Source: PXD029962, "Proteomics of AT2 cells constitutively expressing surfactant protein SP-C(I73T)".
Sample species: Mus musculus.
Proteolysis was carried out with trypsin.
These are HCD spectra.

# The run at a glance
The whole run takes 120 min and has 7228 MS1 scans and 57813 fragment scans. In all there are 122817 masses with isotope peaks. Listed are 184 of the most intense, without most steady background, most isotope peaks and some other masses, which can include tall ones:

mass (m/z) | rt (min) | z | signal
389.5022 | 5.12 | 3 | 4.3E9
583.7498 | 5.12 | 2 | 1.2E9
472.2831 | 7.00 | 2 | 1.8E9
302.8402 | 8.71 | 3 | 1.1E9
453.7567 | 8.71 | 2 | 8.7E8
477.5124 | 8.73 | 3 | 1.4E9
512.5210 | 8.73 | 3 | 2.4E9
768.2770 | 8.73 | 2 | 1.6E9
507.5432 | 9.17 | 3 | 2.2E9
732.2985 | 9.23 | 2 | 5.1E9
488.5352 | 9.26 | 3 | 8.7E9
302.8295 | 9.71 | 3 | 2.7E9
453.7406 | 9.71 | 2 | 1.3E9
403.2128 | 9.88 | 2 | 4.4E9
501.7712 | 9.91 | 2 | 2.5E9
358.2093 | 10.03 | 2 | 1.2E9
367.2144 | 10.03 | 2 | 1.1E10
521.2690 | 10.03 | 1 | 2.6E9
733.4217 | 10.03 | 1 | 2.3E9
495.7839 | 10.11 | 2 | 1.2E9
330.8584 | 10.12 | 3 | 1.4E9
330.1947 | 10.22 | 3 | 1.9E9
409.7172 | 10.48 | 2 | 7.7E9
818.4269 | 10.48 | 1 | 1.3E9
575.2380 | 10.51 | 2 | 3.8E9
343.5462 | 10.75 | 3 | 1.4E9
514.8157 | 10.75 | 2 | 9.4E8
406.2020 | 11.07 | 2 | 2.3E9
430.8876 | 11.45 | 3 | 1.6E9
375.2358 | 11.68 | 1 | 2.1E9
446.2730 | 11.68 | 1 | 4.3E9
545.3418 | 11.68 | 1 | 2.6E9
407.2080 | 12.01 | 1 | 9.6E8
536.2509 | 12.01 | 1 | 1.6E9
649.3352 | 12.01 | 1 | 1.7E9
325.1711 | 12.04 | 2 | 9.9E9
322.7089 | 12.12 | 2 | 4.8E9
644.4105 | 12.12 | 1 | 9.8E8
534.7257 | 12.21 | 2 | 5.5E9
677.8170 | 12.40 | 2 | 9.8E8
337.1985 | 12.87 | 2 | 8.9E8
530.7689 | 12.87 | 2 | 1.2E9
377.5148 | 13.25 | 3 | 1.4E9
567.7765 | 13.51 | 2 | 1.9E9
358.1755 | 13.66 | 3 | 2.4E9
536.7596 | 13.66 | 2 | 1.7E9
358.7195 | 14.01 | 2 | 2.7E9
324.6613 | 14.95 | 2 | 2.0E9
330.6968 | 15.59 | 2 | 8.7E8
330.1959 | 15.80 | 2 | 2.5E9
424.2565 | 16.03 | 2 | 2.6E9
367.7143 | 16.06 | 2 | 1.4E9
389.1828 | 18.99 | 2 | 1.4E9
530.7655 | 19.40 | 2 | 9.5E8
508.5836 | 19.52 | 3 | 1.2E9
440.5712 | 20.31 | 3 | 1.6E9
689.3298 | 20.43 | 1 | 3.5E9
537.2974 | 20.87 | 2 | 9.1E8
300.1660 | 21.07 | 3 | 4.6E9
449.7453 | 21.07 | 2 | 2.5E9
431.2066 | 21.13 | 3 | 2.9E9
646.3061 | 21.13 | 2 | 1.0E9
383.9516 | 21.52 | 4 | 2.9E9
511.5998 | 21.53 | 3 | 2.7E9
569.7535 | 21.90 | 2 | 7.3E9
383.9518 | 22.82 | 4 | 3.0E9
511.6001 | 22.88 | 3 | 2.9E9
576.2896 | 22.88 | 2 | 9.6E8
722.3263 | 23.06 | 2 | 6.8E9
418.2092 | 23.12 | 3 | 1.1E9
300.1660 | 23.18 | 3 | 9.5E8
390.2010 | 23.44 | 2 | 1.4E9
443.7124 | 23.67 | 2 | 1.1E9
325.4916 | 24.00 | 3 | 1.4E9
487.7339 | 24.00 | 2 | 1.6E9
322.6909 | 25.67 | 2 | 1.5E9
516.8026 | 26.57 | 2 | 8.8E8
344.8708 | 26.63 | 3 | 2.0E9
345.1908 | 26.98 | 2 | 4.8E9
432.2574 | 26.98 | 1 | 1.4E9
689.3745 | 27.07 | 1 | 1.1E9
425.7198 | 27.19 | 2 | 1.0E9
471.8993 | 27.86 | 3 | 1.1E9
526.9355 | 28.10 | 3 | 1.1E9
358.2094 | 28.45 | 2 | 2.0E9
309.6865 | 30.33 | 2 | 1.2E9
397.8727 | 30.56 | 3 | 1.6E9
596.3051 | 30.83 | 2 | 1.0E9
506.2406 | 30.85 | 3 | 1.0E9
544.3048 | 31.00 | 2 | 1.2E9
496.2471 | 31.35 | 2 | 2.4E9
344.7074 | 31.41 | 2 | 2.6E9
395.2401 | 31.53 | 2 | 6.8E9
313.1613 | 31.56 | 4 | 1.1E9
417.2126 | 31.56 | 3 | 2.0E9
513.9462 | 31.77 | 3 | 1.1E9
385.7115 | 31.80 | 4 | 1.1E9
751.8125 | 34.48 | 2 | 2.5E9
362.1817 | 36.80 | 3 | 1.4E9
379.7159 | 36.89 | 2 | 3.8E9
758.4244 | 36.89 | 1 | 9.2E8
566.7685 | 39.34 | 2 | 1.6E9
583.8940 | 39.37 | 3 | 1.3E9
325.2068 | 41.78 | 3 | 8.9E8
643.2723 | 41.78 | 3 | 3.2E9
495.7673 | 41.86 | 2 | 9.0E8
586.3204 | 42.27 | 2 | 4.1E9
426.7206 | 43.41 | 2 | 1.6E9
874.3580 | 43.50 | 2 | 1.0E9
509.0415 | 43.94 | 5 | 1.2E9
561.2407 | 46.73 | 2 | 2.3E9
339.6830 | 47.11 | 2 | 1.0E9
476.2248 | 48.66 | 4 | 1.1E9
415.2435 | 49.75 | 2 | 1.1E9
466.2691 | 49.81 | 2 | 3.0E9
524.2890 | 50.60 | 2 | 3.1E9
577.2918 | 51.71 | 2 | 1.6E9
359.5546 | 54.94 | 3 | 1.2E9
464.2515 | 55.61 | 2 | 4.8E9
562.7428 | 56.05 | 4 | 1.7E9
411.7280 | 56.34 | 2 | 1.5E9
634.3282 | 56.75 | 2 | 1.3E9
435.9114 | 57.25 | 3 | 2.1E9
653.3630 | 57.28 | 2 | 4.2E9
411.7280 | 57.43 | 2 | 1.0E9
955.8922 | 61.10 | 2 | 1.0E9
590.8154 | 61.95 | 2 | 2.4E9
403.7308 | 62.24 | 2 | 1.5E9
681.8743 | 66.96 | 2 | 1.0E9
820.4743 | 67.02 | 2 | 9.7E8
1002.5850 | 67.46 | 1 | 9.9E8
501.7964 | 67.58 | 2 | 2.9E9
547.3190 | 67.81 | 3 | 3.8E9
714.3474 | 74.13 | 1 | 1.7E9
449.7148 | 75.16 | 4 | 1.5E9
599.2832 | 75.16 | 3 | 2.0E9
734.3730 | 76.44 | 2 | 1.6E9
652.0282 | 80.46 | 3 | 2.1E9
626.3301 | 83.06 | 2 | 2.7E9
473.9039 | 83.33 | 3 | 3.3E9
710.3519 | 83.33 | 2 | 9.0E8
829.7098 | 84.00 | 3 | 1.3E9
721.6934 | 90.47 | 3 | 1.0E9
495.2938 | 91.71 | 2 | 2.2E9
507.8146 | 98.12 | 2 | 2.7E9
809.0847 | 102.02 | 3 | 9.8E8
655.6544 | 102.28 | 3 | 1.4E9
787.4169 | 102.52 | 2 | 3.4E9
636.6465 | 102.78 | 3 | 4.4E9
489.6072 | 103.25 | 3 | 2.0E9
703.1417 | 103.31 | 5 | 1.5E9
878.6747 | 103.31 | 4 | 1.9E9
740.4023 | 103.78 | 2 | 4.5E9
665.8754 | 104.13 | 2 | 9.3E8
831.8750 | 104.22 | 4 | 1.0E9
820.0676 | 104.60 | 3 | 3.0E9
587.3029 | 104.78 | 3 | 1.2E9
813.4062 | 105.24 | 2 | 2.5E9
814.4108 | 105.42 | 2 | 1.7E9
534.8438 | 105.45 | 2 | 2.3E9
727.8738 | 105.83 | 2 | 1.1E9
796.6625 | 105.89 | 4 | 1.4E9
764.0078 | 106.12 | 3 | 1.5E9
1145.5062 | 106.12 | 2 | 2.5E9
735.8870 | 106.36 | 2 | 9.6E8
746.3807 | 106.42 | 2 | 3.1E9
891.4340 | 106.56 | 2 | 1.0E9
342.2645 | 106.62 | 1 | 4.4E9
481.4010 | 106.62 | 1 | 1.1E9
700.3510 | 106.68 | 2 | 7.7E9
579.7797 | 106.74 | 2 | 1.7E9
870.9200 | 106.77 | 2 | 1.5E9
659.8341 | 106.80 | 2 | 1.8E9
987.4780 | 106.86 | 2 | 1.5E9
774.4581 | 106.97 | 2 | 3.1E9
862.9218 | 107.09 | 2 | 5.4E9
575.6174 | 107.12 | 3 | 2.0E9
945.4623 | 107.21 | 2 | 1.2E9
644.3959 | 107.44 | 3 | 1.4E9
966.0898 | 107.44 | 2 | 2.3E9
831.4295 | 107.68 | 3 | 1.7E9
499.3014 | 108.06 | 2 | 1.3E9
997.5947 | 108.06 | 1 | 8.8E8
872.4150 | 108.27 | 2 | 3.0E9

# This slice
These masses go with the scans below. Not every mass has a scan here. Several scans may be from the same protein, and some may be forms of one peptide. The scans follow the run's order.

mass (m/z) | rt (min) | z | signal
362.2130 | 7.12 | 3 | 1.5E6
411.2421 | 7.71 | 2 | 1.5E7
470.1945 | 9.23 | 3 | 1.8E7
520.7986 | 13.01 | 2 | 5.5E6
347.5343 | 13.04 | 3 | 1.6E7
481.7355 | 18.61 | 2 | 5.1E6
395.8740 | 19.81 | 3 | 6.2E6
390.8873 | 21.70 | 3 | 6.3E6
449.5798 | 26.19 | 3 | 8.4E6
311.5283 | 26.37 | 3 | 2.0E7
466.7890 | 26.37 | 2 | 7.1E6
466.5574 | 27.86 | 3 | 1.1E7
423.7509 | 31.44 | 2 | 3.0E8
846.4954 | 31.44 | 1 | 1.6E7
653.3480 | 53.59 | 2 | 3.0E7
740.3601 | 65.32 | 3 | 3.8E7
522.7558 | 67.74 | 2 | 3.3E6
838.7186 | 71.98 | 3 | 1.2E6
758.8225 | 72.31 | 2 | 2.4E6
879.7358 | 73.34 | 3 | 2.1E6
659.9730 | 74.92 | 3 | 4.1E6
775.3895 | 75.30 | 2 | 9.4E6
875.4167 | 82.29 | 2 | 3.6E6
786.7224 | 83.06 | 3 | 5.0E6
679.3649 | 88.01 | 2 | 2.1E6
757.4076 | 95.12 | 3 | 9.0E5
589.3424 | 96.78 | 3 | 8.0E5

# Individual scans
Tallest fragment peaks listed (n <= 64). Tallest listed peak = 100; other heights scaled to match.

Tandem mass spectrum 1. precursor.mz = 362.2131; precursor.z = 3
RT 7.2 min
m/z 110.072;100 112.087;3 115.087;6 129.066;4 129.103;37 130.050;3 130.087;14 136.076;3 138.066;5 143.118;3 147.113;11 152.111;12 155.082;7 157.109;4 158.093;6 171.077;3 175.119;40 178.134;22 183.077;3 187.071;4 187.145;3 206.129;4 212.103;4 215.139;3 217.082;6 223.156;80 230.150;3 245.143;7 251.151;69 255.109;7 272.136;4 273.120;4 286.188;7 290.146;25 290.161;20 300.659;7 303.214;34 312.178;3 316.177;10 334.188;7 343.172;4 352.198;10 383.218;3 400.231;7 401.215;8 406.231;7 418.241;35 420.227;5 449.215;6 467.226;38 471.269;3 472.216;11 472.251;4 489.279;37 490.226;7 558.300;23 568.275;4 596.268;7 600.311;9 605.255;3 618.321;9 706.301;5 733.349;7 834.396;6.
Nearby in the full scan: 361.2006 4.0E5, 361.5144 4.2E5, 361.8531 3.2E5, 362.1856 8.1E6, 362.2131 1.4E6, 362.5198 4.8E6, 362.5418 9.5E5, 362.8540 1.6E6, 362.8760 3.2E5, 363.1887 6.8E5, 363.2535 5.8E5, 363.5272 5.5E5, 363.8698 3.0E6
Putative peptide: KPNKQADKR - 99%
Assigned peaks: 112.087 imm. R-NH3, 152.111 y2(2+), 157.109 y1-H2O, 158.093 y1-NH3, 175.119 y1, 245.143 y4(2+), 286.188 y2-NH3, 300.659 y5-NH3(2+), 303.214 y2, 400.231 y3-H2O, 401.215 y3-NH3, 418.241 y3, 471.269 y4-H2O, 472.251 y4-NH3, 489.279 y4, 600.311 y5-NH3

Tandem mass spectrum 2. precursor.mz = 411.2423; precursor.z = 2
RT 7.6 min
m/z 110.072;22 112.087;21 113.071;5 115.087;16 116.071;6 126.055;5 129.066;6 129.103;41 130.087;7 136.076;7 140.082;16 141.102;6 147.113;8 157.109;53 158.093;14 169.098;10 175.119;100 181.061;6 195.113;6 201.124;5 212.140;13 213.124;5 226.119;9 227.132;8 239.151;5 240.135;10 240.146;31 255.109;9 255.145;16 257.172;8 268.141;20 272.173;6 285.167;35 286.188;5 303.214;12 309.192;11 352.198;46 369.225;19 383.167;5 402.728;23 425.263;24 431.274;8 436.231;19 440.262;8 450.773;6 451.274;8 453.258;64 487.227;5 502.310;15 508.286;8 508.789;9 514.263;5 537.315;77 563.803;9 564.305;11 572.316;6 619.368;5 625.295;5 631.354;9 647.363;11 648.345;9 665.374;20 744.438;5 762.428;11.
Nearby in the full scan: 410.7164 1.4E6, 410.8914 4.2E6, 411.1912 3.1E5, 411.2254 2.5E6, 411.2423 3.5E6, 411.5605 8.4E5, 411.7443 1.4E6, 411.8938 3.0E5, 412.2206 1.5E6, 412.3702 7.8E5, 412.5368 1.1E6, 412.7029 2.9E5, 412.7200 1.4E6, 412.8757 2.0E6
Putative peptide: RQPAPPR - 99%
Assigned peaks: 112.087 imm. R-NH3, 141.102 int PA-CO, 157.109 y1-H2O, 158.093 y1-NH3, 169.098 int PA, 175.119 y1, 195.113 int PP, 226.119 int QP, 227.132 b4(2+), 255.145 y2-NH3, 257.172 a2, 268.141 b2-NH3, 272.173 y2, 285.167 b2, 352.198 y3-NH3, 369.225 y3, 402.728 p-NH3(2+), 425.263 a4, 436.231 b4-NH3, 440.262 y4, 453.258 b4, 537.315 y5, 619.368 a6, 647.363 b6, 648.345 y6-NH3, 665.374 y6

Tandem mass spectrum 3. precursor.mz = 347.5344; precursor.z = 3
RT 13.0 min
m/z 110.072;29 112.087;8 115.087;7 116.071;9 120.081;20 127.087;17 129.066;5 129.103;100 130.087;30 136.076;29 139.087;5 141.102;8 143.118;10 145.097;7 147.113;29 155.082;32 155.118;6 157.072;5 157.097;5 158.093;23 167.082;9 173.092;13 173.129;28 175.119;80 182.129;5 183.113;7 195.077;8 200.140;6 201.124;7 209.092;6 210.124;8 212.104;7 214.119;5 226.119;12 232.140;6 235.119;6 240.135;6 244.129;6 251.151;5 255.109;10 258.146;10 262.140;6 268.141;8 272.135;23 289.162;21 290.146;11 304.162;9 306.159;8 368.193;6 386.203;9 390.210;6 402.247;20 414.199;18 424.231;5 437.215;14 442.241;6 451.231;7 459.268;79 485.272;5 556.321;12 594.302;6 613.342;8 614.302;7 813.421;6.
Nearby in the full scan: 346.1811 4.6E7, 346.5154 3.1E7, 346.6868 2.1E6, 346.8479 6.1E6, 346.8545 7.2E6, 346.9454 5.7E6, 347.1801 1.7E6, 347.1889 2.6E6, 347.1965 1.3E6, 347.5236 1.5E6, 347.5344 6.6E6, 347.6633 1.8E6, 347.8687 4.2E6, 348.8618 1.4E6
Putative peptide: VKAEGPGLNR - 98%
Assigned peaks: 112.087 imm. R-NH3, 141.102 b3-H2O(2+), 158.093 y1-NH3, 175.119 y1, 212.104 int GPG, 272.135 y2-NH3, 289.162 y2, 386.203 int KAEG, 402.247 y3, 442.241 y4-NH3, 459.268 y4, 485.272 b5, 556.321 y5, 613.342 y6, 813.421 y8

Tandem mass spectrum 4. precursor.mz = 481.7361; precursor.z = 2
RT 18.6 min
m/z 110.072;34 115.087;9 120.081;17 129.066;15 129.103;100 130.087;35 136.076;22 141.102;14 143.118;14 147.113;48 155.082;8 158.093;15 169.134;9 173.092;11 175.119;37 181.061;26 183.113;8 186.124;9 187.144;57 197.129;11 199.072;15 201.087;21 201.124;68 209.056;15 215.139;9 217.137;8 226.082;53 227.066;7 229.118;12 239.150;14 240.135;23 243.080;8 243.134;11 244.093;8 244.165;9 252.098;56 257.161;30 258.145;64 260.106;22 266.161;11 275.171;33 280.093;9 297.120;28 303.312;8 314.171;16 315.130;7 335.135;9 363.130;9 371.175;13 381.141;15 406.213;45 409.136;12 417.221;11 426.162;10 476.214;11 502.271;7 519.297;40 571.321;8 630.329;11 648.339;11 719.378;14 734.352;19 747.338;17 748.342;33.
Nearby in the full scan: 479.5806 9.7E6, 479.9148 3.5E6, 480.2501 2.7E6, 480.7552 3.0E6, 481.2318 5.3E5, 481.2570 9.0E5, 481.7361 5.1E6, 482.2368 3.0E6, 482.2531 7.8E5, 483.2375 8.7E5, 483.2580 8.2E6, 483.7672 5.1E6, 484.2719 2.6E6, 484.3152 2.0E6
Putative peptide: ENAELMQK - 99%
Assigned peaks: 129.103 y1-H2O, 130.087 y1-NH3, 147.113 y1, 226.082 b2-H2O, 227.066 b2-NH3, 244.093 b2, 257.161 y2-H2O, 258.145 y2-NH3, 275.171 y2, 297.120 b3-H2O, 314.171 int AEL, 315.130 b3, 406.213 y3, 426.162 b4-H2O, 502.271 y4-NH3, 519.297 y4, 630.329 y5-H2O, 648.339 y5, 719.378 y6

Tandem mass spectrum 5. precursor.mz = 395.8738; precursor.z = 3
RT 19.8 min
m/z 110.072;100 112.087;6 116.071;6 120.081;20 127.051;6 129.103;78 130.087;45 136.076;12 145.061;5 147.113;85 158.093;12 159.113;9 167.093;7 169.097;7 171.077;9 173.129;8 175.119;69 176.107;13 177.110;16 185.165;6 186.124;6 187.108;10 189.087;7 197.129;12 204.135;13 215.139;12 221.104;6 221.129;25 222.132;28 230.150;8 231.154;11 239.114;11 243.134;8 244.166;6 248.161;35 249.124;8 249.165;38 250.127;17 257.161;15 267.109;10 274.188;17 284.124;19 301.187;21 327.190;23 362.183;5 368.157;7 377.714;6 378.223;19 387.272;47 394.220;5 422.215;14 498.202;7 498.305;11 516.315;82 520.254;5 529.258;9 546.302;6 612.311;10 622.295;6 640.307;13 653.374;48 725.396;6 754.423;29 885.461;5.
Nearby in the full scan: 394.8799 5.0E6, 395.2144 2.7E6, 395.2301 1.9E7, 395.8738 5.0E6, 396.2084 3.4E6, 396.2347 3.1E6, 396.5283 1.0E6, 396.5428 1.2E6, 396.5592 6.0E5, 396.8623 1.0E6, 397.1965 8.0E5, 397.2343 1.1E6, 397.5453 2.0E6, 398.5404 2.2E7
Putative peptide: KGDMTHELVR - 99%
Assigned peaks: 110.072 imm. H, 112.087 imm. R-NH3, 158.093 y1-NH3, 169.097 b2-NH3, 175.119 y1, 186.124 b2, 215.139 int EL-CO, 221.104 int TH-H2O, 239.114 int TH, 243.134 int EL, 257.161 y2-NH3, 267.109 int HE, 274.188 y2, 284.124 b3-NH3, 327.190 y5(2+), 368.157 int THE, 377.714 y6(2+), 387.272 y3, 498.305 y4-H2O, 516.315 y4, 520.254 y9-H2O(2+), 529.258 y9(2+), 653.374 y5, 754.423 y6, 885.461 y7

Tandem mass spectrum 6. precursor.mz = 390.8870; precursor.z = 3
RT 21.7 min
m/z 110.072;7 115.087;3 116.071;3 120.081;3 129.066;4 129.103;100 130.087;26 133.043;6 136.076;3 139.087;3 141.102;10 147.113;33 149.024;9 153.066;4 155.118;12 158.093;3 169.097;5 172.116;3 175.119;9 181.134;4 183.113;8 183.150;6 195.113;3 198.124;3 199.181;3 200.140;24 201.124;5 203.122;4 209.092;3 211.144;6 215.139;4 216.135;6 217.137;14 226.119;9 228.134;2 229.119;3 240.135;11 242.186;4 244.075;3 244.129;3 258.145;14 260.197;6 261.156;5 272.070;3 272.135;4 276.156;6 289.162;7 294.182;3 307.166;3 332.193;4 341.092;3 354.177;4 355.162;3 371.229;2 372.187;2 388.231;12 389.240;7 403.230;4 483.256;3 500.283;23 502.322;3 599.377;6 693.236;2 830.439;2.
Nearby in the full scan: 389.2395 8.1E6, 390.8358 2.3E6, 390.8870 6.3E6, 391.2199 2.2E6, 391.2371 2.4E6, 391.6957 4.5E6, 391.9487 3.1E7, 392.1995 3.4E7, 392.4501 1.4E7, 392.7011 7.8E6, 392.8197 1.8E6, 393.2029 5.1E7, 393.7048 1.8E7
Putative peptide: NILDSKPAANK - 99%
Assigned peaks: 129.103 y1-H2O, 130.087 y1-NH3, 147.113 y1, 200.140 a2, 228.134 b2, 240.135 int PAA, 244.129 y2-NH3, 261.156 y2, 332.193 y3, 354.177 int PAAN, 403.230 y4, 483.256 y5-NH3, 500.283 y5, 830.439 y8

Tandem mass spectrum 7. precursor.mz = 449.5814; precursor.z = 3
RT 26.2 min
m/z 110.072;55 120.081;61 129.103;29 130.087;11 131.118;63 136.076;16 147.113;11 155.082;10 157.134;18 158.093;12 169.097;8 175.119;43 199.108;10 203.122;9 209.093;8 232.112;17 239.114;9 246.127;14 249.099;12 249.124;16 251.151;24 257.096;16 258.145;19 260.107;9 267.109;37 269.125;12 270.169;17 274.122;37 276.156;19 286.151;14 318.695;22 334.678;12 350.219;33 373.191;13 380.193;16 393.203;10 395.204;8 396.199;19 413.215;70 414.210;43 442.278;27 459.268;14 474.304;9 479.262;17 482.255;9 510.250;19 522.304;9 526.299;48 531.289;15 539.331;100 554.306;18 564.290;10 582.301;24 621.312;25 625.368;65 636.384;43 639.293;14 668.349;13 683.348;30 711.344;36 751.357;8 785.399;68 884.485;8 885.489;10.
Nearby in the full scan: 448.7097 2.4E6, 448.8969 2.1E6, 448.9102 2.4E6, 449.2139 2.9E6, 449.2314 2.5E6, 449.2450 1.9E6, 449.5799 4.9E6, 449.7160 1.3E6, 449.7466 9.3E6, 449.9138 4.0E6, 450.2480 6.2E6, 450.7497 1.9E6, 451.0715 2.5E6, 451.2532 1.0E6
Putative peptide: ERQPAEPPGPLR - 90%
Assigned peaks: 158.093 y1-NH3, 175.119 y1, 269.125 b2-NH3, 270.169 y5(2+), 286.151 b2, 318.695 y6(2+), 396.199 b3-H2O, 414.210 b3, 442.278 y4, 522.304 y5-NH3, 531.289 y10(2+), 539.331 y5, 554.306 a5, 564.290 b5-H2O, 582.301 b5, 636.384 y6, 683.348 a6, 711.344 b6

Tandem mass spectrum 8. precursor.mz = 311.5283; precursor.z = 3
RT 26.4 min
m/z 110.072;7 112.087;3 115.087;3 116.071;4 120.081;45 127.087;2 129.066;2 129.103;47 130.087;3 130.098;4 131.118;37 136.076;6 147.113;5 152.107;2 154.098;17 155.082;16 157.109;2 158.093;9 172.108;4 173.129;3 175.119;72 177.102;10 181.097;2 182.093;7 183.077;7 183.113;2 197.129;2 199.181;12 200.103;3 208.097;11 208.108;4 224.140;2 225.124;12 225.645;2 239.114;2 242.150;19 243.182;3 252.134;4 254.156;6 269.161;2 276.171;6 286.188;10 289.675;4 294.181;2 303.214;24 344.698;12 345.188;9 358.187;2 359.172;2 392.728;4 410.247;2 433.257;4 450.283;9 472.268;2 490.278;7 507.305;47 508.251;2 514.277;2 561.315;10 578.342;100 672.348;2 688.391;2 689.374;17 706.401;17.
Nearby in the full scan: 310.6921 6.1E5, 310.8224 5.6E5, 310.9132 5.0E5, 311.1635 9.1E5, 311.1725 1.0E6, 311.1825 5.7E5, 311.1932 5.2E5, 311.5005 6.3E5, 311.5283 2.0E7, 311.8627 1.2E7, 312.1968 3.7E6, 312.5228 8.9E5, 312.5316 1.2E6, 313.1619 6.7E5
Putative peptide: ILQAGFKR - 99%
Assigned peaks: 112.087 imm. R-NH3, 120.081 imm. F, 129.066 int AG, 157.109 y1-H2O, 158.093 y1-NH3, 172.108 int QA-CO, 175.119 y1, 199.181 a2, 200.103 int QA, 225.645 y3(2+), 242.150 int LQ, 254.156 y4(2+), 276.171 int FK, 286.188 y2-NH3, 289.675 y5(2+), 303.214 y2, 345.188 y6-NH3(2+), 410.247 y7(2+), 433.257 y3-NH3, 450.283 y3, 490.278 y4-NH3, 507.305 y4, 561.315 y5-NH3, 578.342 y5, 689.374 y6-NH3, 706.401 y6

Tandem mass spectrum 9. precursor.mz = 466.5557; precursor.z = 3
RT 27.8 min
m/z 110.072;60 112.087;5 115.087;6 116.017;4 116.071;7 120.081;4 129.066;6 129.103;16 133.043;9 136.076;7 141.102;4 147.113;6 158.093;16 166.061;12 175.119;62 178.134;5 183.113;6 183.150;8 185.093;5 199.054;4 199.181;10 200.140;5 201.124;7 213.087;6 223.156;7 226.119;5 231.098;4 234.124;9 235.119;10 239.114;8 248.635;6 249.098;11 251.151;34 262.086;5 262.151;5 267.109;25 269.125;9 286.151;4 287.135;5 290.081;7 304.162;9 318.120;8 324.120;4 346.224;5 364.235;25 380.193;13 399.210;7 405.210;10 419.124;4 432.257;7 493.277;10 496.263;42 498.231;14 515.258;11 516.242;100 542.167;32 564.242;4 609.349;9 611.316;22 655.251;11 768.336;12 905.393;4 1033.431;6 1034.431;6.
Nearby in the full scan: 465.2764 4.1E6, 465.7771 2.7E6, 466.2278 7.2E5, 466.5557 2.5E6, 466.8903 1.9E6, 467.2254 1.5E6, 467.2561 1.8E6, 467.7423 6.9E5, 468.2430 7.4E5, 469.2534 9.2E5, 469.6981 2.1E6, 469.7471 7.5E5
Putative peptide: C[Carbamidomethyl]EEEAAVLPHSR - 99%
Assigned peaks: 110.072 imm. H, 112.087 imm. R-NH3, 133.043 a1, 158.093 y1-NH3, 175.119 y1, 248.635 y4(2+), 262.086 a2, 262.151 y2, 290.081 b2, 399.210 y3, 419.124 b3, 496.263 y4, 609.349 y5

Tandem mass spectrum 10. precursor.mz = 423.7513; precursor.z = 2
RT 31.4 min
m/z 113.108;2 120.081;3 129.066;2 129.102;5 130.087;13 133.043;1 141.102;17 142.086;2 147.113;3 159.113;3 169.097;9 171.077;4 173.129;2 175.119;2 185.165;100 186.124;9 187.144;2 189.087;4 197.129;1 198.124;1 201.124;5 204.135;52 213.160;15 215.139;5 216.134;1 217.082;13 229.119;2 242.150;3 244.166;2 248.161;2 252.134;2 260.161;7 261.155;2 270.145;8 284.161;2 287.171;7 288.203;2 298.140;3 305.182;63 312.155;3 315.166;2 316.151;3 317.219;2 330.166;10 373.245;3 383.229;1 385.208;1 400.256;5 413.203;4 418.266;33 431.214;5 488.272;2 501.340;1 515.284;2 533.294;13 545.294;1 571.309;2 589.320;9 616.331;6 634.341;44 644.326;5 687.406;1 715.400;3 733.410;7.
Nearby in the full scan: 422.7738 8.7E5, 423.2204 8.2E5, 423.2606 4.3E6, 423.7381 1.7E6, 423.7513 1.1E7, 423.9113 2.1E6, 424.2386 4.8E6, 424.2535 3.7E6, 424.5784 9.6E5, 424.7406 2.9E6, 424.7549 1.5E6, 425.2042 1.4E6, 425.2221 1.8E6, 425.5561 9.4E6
Putative peptide: IVESGTLK - 95%
Assigned peaks: 129.102 y1-H2O, 130.087 y1-NH3, 147.113 y1, 185.165 a2, 187.144 int TL-CO, 189.087 int ES-CO, 197.129 int TL-H2O, 201.124 y4-NH3(2+), 213.160 b2, 215.139 int TL, 217.082 int ES, 229.119 int VE, 298.140 int VES-H2O, 316.151 int VES, 400.256 y4-H2O, 418.266 y4, 488.272 y5-NH3, 616.331 y6-H2O, 634.341 y6, 715.400 y7-H2O, 733.410 y7

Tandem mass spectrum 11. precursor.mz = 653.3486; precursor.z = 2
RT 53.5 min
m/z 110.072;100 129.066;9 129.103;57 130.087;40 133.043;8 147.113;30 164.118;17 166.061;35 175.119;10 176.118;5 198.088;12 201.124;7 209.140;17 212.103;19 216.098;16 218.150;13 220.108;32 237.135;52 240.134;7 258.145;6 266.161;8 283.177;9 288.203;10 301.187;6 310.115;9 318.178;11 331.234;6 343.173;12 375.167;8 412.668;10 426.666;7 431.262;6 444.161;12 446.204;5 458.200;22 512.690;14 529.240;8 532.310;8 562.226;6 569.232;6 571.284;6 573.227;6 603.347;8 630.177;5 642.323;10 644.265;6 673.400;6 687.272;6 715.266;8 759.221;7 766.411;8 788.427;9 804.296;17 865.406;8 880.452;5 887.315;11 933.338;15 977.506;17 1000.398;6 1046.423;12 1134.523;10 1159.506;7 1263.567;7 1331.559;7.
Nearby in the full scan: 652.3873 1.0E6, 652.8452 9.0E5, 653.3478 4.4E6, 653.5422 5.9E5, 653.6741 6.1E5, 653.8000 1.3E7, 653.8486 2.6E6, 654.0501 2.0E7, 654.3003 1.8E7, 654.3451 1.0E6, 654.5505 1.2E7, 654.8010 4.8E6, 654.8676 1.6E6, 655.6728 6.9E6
Putative peptide: AGSLPNYATINGK - 99%
Assigned peaks: 129.066 b2, 129.103 y1-H2O, 130.087 y1-NH3, 147.113 y1, 198.088 b3-H2O, 216.098 b3, 318.178 y3, 431.262 y4, 532.310 y5, 603.347 y6, 766.411 y7, 880.452 y8, 977.506 y9
Probably co-isolated: VHKEC[Carbamidomethyl]C[Carbamidomethyl]HGDLLEC[Carbamidomethyl]ADDRADLAK, charge 4, m/z 653.80; its peaks: 218.150 y2, 237.135 b2, 331.234 y3, 673.400 y6, 788.427 y7, 1134.523 y10, 1263.567 y11

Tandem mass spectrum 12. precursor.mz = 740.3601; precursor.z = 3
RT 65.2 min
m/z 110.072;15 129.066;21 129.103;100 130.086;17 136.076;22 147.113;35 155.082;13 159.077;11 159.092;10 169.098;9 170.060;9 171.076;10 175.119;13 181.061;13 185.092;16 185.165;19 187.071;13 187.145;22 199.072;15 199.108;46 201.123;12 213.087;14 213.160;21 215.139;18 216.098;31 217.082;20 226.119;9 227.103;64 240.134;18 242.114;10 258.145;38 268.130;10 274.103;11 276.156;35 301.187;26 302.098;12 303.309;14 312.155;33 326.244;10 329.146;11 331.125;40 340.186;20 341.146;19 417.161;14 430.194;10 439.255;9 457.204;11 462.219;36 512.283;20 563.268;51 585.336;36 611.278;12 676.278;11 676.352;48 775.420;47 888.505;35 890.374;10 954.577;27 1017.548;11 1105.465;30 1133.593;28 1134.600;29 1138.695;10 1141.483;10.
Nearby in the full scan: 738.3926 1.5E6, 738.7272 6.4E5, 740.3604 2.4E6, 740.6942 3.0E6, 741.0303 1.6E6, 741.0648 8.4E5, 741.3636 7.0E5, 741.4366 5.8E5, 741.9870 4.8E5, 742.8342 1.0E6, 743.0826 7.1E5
Putative peptide: TNDVKDSETDPELVITGEEK - 99%
Assigned peaks: 129.103 y1-H2O, 130.086 y1-NH3, 147.113 y1, 199.072 b2-NH3, 216.098 b2, 258.145 y2-H2O, 276.156 y2, 326.244 int LVI, 329.146 int NDV, 331.125 b3, 340.186 int PEL, 417.161 int TGEE, 430.194 b4, 439.255 int PELV, 462.219 y4, 563.268 y5, 676.352 y6, 775.420 y7, 888.505 y8, 1017.548 y9, 1105.465 b10

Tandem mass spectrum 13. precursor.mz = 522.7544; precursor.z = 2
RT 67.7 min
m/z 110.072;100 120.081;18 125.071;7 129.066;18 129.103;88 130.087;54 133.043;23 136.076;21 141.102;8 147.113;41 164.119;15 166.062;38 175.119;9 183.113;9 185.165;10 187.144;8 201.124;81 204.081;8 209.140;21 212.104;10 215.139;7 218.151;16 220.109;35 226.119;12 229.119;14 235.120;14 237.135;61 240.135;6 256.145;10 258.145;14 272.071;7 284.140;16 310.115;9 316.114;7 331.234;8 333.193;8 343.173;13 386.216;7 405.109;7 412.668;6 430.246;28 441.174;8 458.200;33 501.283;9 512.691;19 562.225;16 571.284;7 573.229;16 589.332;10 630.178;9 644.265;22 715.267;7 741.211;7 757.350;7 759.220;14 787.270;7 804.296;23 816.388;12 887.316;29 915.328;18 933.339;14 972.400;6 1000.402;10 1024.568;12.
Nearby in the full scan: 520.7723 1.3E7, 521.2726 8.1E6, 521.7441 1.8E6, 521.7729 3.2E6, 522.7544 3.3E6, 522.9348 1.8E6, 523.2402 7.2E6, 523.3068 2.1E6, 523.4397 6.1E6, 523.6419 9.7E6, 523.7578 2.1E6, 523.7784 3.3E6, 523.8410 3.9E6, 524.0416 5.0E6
Putative peptide: DLAEDAPWK - 99%
Assigned peaks: 129.103 y1-H2O, 130.087 y1-NH3, 147.113 y1, 201.124 a2, 229.119 b2, 316.114 int AED, 333.193 y2, 430.246 y3, 501.283 y4, 816.388 y7

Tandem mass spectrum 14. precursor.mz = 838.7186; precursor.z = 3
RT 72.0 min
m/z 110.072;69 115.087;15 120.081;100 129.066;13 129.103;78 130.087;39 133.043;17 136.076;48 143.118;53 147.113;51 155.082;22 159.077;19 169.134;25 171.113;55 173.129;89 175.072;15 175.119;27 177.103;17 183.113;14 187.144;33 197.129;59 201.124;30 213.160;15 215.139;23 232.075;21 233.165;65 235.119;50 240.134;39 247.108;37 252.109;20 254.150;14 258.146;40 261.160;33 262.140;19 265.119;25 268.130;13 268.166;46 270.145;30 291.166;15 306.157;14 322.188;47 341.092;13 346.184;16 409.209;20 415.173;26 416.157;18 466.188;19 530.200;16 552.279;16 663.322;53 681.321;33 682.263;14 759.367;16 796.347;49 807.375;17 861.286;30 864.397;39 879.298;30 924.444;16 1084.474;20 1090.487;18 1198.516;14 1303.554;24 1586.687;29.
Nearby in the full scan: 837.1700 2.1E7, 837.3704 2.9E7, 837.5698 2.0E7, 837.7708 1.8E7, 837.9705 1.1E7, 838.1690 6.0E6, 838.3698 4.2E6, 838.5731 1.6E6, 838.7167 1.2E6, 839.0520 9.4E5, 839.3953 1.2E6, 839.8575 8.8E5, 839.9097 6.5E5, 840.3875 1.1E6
Putative peptide: LTALDYHNPSGFNC[Carbamidomethyl]KDETEFR - 99%
Assigned peaks: 110.072 imm. H, 120.081 imm. F, 133.043 imm. C(cam), 136.076 imm. Y, 175.119 y1, 187.144 a2, 197.129 b2-H2O, 215.139 b2, 268.130 y4-NH3(2+), 268.166 b3-H2O, 322.188 y2, 415.173 int YHN, 416.157 int DYH, 530.200 int DYHN, 552.279 y4, 681.321 y5, 796.347 y6, 924.444 y7, 1084.474 y8, 1198.516 y9, 1586.687 y13

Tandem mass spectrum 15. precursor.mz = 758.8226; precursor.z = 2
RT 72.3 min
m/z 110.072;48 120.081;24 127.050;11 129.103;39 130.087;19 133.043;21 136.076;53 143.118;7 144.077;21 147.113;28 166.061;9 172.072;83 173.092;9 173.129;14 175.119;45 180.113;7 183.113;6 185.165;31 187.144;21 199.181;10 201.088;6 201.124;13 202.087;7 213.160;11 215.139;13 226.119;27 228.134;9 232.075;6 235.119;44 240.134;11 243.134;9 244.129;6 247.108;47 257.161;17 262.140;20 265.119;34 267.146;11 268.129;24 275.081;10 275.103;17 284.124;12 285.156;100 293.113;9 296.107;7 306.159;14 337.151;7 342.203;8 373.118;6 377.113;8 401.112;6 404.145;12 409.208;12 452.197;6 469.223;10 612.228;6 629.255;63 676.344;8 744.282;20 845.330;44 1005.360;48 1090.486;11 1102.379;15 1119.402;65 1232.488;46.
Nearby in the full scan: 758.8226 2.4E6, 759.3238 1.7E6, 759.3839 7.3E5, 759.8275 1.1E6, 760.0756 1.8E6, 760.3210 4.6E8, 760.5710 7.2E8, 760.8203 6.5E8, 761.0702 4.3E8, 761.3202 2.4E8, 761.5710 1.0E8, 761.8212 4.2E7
Putative peptide: NGLLNC[Carbamidomethyl]TDC[Carbamidomethyl]YMR - 99%
Assigned peaks: 133.043 imm. C(cam), 136.076 imm. Y, 144.077 a2, 172.072 b2, 175.119 y1, 228.134 int LN, 257.161 a3, 267.146 b3-H2O, 268.129 b3-NH3, 275.081 int NC[Carbamidomethyl], 285.156 b3, 306.159 y2, 377.113 int C[Carbamidomethyl]TD, 452.197 y3-NH3, 469.223 y3, 612.228 y4-NH3, 629.255 y4, 744.282 y5, 845.330 y6, 1005.360 y7, 1102.379 y8-NH3, 1119.402 y8, 1232.488 y9

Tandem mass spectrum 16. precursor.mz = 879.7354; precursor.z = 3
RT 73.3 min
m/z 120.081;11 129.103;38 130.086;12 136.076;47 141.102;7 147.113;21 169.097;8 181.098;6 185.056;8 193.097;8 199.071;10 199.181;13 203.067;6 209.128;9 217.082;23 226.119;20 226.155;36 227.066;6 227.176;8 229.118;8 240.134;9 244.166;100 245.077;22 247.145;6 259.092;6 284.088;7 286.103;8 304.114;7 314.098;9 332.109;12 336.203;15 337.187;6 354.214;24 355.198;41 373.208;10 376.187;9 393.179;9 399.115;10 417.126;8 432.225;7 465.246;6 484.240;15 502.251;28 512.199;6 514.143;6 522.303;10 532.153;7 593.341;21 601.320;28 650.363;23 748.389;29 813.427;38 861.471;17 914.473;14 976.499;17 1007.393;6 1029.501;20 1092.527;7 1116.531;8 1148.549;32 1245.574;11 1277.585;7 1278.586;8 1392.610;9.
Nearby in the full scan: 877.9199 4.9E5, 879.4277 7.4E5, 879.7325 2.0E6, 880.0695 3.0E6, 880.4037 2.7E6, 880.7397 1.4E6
Putative peptide: KPQPAAGYTDSEDEGDDLFVEEPK - 99%
Assigned peaks: 120.081 imm. F, 129.103 y1-H2O, 130.086 y1-NH3, 136.076 imm. Y, 147.113 y1, 169.097 b3-NH3(2+), 185.056 int DS-H2O, 199.071 int TD-H2O, 203.067 int DS, 209.128 b2-NH3, 217.082 int TD, 226.119 int PQ, 226.155 b2, 227.066 int ED-H2O, 229.118 int DL, 240.134 int PAA, 244.166 y2, 245.077 int ED, 247.145 int FV, 259.092 int EE, 286.103 int TDS-H2O, 304.114 int TDS, 314.098 int DSE-H2O, 332.109 int DSE, 336.203 b3-H2O, 337.187 b3-NH3, 354.214 b3, 355.198 y3-H2O, 373.208 y3, 376.187 int DLF, 393.179 int AGYT, 417.126 int DEGD, 465.246 int PQPAA, 484.240 y4-H2O, 502.251 y4, 522.303 b5, 593.341 b6, 601.320 y5, 650.363 b7, 748.389 y6, 813.427 b8, 861.471 y7, 914.473 b9, 976.499 y8, 1029.501 b10, 1116.531 b11, 1148.549 y10, 1245.574 b12, 1277.585 y11, 1278.586 y11 M+1, 1392.610 y12

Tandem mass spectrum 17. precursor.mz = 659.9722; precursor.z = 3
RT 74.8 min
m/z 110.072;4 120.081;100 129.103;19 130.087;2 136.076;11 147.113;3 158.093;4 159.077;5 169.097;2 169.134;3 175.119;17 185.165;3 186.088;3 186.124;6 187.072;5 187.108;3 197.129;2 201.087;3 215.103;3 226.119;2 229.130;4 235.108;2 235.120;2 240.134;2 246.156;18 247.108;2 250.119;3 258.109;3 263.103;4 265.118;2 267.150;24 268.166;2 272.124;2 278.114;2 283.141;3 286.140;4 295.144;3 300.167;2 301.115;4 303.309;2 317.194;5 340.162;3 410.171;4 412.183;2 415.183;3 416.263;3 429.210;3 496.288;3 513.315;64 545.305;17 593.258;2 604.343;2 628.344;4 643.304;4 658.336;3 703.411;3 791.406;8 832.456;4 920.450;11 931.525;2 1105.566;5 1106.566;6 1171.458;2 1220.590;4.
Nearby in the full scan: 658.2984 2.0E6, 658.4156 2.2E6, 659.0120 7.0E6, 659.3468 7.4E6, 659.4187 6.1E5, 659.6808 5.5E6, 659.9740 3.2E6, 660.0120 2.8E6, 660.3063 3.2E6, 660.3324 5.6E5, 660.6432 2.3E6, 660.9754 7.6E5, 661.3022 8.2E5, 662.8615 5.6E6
Putative peptide: FFDANYDGKEYDPVAAR - 99%
Assigned peaks: 120.081 imm. F, 136.076 imm. Y, 158.093 y1-NH3, 159.077 int DA-CO, 169.134 int PV-CO, 175.119 y1, 186.088 int AN, 186.124 int GK, 187.072 int DA, 197.129 int PV, 229.130 y2-NH3, 235.108 int FD-CO, 246.156 y2, 250.119 int NY-CO, 263.103 int FD, 267.150 a2, 268.166 int PVA, 278.114 int NY, 295.144 b2, 300.167 y3-NH3, 301.115 int DAN, 317.194 y3, 410.171 b3, 416.263 y4, 496.288 y5-NH3, 513.315 y5, 628.344 y6, 791.406 y7, 920.450 y8, 1105.566 y10, 1106.566 y10 M+1, 1220.590 y11

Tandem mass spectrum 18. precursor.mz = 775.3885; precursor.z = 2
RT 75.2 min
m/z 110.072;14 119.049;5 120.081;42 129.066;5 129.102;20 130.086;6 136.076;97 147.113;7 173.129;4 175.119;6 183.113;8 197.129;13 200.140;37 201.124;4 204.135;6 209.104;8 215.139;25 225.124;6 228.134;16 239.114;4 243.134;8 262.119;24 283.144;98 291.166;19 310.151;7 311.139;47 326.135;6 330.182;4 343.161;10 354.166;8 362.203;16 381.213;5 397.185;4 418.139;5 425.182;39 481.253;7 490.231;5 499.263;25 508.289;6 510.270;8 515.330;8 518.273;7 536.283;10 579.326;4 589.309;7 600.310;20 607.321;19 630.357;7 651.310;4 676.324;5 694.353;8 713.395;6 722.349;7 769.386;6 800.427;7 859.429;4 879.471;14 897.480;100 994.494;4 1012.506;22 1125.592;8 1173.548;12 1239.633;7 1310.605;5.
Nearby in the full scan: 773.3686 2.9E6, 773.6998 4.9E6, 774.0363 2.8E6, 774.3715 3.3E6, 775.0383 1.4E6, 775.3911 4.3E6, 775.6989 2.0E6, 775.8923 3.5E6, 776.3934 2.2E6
Putative peptide: YFNIDPSLTHASGK - 99%
Assigned peaks: 110.072 imm. H, 120.081 imm. F, 129.102 y1-H2O, 130.086 y1-NH3, 136.076 imm. Y, 147.113 y1, 173.129 int SL-CO, 183.113 int SL-H2O, 197.129 int LT-H2O, 200.140 int NI-CO, 201.124 int SL, 204.135 y2, 209.104 int HA, 215.139 int LT, 228.134 int NI, 239.114 int TH, 262.119 int FN, 283.144 a2, 291.166 y3, 310.151 int THA, 311.139 b2, 343.161 int NID, 362.203 y4, 397.185 a3, 425.182 b3, 481.253 y5-H2O, 490.231 int FNID, 499.263 y5, 536.283 int PSLTH, 600.310 y6, 607.321 int PSLTHA, 713.395 y7, 800.427 y8, 879.471 y9-H2O, 897.480 y9, 994.494 y10-H2O, 1012.506 y10, 1125.592 y11, 1239.633 y12

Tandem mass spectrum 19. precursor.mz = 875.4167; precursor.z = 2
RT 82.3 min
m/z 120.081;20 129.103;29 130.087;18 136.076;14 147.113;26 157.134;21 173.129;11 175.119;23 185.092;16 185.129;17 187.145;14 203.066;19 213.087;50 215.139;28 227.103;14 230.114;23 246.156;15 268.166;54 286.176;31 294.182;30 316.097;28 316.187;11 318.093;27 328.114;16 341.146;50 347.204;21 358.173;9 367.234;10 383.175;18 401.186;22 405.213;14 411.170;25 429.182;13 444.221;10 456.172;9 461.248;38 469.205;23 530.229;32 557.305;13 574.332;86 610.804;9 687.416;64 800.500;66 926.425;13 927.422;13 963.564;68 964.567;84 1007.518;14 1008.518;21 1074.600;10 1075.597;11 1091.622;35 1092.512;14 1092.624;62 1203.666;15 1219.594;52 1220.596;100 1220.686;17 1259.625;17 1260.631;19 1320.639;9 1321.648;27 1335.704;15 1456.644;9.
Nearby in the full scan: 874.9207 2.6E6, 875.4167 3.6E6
Putative peptide: SDDPDQ[Deamidated]QYLILNTAR - 60% or SDDPDQQ[Deamidated]YLILNTAR - 40%
Localization is not certain.
Assigned peaks (best match): 136.076 imm. Y, 175.119 y1, 203.066 b2, 246.156 y2, 318.093 b3, 328.114 int DDP, 347.204 y3, 405.213 int QYL, 444.221 y4-NH3, 461.248 y4, 557.305 y5-NH3, 574.332 y5, 687.416 y6, 800.500 y7, 963.564 y8, 1074.600 y9-NH3, 1075.597 y9-NH3 M+1, 1091.622 y9, 1335.704 y11

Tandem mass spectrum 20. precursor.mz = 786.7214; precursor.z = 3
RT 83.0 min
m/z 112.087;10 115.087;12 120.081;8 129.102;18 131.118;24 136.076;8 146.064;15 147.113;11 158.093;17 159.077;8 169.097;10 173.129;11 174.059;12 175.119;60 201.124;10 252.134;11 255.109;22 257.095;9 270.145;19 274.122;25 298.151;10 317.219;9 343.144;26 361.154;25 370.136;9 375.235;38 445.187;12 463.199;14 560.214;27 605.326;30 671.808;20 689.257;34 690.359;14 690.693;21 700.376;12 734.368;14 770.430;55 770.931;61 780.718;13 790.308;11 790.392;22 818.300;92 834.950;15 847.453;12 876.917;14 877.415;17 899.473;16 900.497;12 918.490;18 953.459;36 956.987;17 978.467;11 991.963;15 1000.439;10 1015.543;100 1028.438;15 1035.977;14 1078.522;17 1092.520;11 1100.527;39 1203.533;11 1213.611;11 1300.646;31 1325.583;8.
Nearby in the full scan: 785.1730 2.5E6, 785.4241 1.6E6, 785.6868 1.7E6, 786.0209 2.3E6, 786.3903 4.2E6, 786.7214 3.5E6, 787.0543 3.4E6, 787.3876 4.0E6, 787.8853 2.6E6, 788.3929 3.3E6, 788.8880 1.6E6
Putative peptide: [Carbamyl]-MDRDEEPLSARPALETESLR - 60%
Assigned peaks: 112.087 imm. R-NH3, 158.093 y1-NH3, 175.119 y1, 375.235 y3, 605.326 y5, 690.359 y18(3+), 690.693 y18(3+) M+1, 734.368 y6, 770.430 y14(2+), 770.931 y14(2+) M+1, 780.718 p-H2O(3+), 834.950 y15(2+), 847.453 y7, 877.415 b15(2+), 899.473 y16(2+), 918.490 y8, 956.987 y17(2+), 1015.543 y9, 1035.977 b18(2+), 1092.520 b19(2+), 1325.583 b11-H2O

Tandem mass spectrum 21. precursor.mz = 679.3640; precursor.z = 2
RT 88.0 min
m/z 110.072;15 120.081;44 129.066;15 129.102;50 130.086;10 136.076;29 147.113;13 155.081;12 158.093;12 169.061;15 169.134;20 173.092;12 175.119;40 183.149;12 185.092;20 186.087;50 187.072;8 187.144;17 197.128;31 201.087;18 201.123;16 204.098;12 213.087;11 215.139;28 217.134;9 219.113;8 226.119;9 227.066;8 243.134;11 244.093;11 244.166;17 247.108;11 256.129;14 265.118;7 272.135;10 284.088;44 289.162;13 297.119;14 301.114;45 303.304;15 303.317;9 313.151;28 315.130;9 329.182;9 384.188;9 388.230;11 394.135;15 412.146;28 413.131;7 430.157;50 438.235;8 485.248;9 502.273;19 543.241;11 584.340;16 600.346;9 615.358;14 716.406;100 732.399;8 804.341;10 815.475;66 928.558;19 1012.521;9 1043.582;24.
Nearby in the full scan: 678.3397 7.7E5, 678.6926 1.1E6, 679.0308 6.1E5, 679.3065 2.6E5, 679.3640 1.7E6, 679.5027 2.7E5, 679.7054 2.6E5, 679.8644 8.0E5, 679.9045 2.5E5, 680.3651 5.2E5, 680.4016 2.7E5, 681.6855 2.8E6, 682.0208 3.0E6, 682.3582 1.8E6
Putative peptide: [Acetyl]-SGQDLVTLNVGGR - 90%
Assigned peaks: 158.093 y1-NH3, 169.061 b2-H2O, 175.119 y1, 187.072 b2, 272.135 y3-NH3, 289.162 y3, 297.119 b3-H2O, 301.114 int GQD, 315.130 b3, 329.182 int TLN, 388.230 y4, 412.146 b4-H2O, 413.131 b4-NH3, 430.157 b4, 485.248 y5-NH3, 502.273 y5, 543.241 b5, 615.358 y6, 716.406 y7, 815.475 y8, 928.558 y9, 1043.582 y10

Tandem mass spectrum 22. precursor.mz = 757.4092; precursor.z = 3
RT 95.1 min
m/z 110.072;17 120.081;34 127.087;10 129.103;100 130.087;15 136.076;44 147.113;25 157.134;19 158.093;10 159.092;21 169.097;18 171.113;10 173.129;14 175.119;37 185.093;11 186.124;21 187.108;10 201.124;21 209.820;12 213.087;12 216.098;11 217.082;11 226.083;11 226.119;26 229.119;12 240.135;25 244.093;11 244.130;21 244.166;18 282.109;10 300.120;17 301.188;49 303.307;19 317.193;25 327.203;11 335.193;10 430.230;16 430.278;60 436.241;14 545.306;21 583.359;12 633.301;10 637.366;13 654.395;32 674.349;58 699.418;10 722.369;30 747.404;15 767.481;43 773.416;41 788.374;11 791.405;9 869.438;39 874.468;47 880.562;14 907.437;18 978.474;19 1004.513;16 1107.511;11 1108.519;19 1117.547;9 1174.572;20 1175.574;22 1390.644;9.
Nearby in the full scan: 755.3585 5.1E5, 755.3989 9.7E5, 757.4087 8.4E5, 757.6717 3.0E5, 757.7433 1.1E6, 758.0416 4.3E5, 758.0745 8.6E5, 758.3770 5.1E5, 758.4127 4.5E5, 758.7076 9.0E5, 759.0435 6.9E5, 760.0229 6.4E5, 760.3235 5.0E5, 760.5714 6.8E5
Putative peptide: [Carbamidomethyl]-AIAKGVGIISEGNETVEDIAAR - 45% or AIAK[Carbamidomethyl]GVGIISEGNETVEDIAAR - 25%
Localization is not certain.
Assigned peaks (best match): 158.093 y1-NH3, 175.119 y1, 317.193 y3, 327.203 int GVGI, 430.278 y4, 545.306 y5, 637.366 b7-NH3, 654.395 b7, 674.349 y6, 767.481 b8, 773.416 y7, 874.468 y8, 880.562 b9, 1004.513 b20-NH3(2+), 1117.547 y10, 1174.572 y11, 1175.574 y11 M+1, 1390.644 y13

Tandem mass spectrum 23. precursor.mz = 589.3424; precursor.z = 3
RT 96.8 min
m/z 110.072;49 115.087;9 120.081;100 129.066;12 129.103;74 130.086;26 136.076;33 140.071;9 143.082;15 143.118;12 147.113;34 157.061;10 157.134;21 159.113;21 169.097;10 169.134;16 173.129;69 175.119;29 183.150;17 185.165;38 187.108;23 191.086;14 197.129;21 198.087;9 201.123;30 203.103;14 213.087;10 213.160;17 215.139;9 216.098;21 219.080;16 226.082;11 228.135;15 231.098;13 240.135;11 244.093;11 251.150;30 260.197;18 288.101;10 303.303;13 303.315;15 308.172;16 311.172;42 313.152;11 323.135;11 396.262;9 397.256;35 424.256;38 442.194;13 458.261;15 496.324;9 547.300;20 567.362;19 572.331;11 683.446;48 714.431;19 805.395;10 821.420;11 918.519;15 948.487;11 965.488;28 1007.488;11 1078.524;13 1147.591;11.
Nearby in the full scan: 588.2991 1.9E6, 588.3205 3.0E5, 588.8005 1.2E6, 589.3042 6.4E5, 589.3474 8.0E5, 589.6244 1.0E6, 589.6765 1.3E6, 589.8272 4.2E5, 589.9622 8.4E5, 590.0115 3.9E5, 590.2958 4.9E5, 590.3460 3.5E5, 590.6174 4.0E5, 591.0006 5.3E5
Putative peptide: SLKEPSQEALPVNLLK - 90%
Assigned peaks: 129.103 y1-H2O, 130.086 y1-NH3, 147.113 y1, 173.129 a2, 201.123 b2, 260.197 y2, 458.261 b4, 683.446 y6

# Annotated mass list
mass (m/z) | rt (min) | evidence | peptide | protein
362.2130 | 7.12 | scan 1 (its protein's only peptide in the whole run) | KPNKQADKR | Rlig1 (rests on one peptide)
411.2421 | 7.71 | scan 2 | RQPAPPR | Rpl21
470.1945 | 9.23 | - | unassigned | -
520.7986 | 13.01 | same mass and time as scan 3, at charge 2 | VKAEGPGLNR | Flna
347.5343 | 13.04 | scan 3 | VKAEGPGLNR | Flna
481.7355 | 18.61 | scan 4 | ENAELMQK | Mia3
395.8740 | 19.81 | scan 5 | KGDMTHELVR | Tns1
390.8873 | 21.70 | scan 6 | NILDSKPAANK | Coro1c
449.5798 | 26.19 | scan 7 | ERQPAEPPGPLR | Tns1
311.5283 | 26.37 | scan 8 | ILQAGFKR | Mapre1
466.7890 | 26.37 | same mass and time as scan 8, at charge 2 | ILQAGFKR | Mapre1
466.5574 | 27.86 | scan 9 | C[Carbamidomethyl]EEEAAVLPHSR | Limch1
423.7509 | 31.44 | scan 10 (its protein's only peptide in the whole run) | IVESGTLK | Ros1 (rests on one peptide)
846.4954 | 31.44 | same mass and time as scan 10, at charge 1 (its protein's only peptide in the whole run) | IVESGTLK | Ros1 (rests on one peptide)
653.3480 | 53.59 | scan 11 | AGSLPNYATINGK | Tns1
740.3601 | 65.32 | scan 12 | TNDVKDSETDPELVITGEEK | Mia3
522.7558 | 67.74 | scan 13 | DLAEDAPWK | Flna (or a close relative)
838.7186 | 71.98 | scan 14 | LTALDYHNPSGFNC[Carbamidomethyl]KDETEFR | RTRAF
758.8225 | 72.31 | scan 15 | NGLLNC[Carbamidomethyl]TDC[Carbamidomethyl]YMR | Limch1
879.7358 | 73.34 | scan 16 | KPQPAAGYTDSEDEGDDLFVEEPK | Mia3
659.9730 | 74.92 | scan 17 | FFDANYDGKEYDPVAAR | Mapre1
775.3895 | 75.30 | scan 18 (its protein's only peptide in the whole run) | YFNIDPSLTHASGK | Lamp3 (rests on one peptide)
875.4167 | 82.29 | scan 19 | SDDPDQ[Deamidated]QYLILNTAR (site uncertain) | Vps35
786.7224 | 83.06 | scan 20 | [Carbamyl]-MDRDEEPLSARPALETESLR (uncertain) | Selenos, if the peptide is right
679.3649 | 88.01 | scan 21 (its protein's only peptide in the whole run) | [Acetyl]-SGQDLVTLNVGGR | Kcnrg (rests on one peptide)
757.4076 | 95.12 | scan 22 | [Carbamidomethyl]-AIAKGVGIISEGNETVEDIAAR (only a guess) | Atp1a1 (or a close relative), if the peptide is right
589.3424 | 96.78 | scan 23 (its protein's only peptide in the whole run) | SLKEPSQEALPVNLLK | Kctd14 (rests on one peptide)

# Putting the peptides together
- Scans 3 and 13: 2 peptides of Filamin-A (Flna, Q8BTM8). These scans cover residues 34-42 and 875-884 of its 2647 residues. 1 of the peptides could also come from a close relative.
- Scans 4, 12 and 16: 3 peptides of Transport and Golgi organization protein 1 homolog (Mia3, Q8BI84). These scans cover residues 411-454 and 1253-1260 of its 1930 residues.
- Scans 5, 7 and 11: 3 peptides of Tensin-1 (Tns1, E9Q0S6). These scans cover residues 1038-1049, 1552-1564 and 1669-1678 of its 1888 residues.
- Scans 8 and 17: 2 peptides of Microtubule-associated protein RP/EB family member 1 (Mapre1, Q61166). These scans cover residues 77-84 and 114-130 of its 268 residues.
- Scans 9 and 15: 2 peptides of LIM and calponin homology domains-containing protein 1 (Limch1, Q3UH68). These scans cover residues 333-344 and 1036-1047 of its 1057 residues.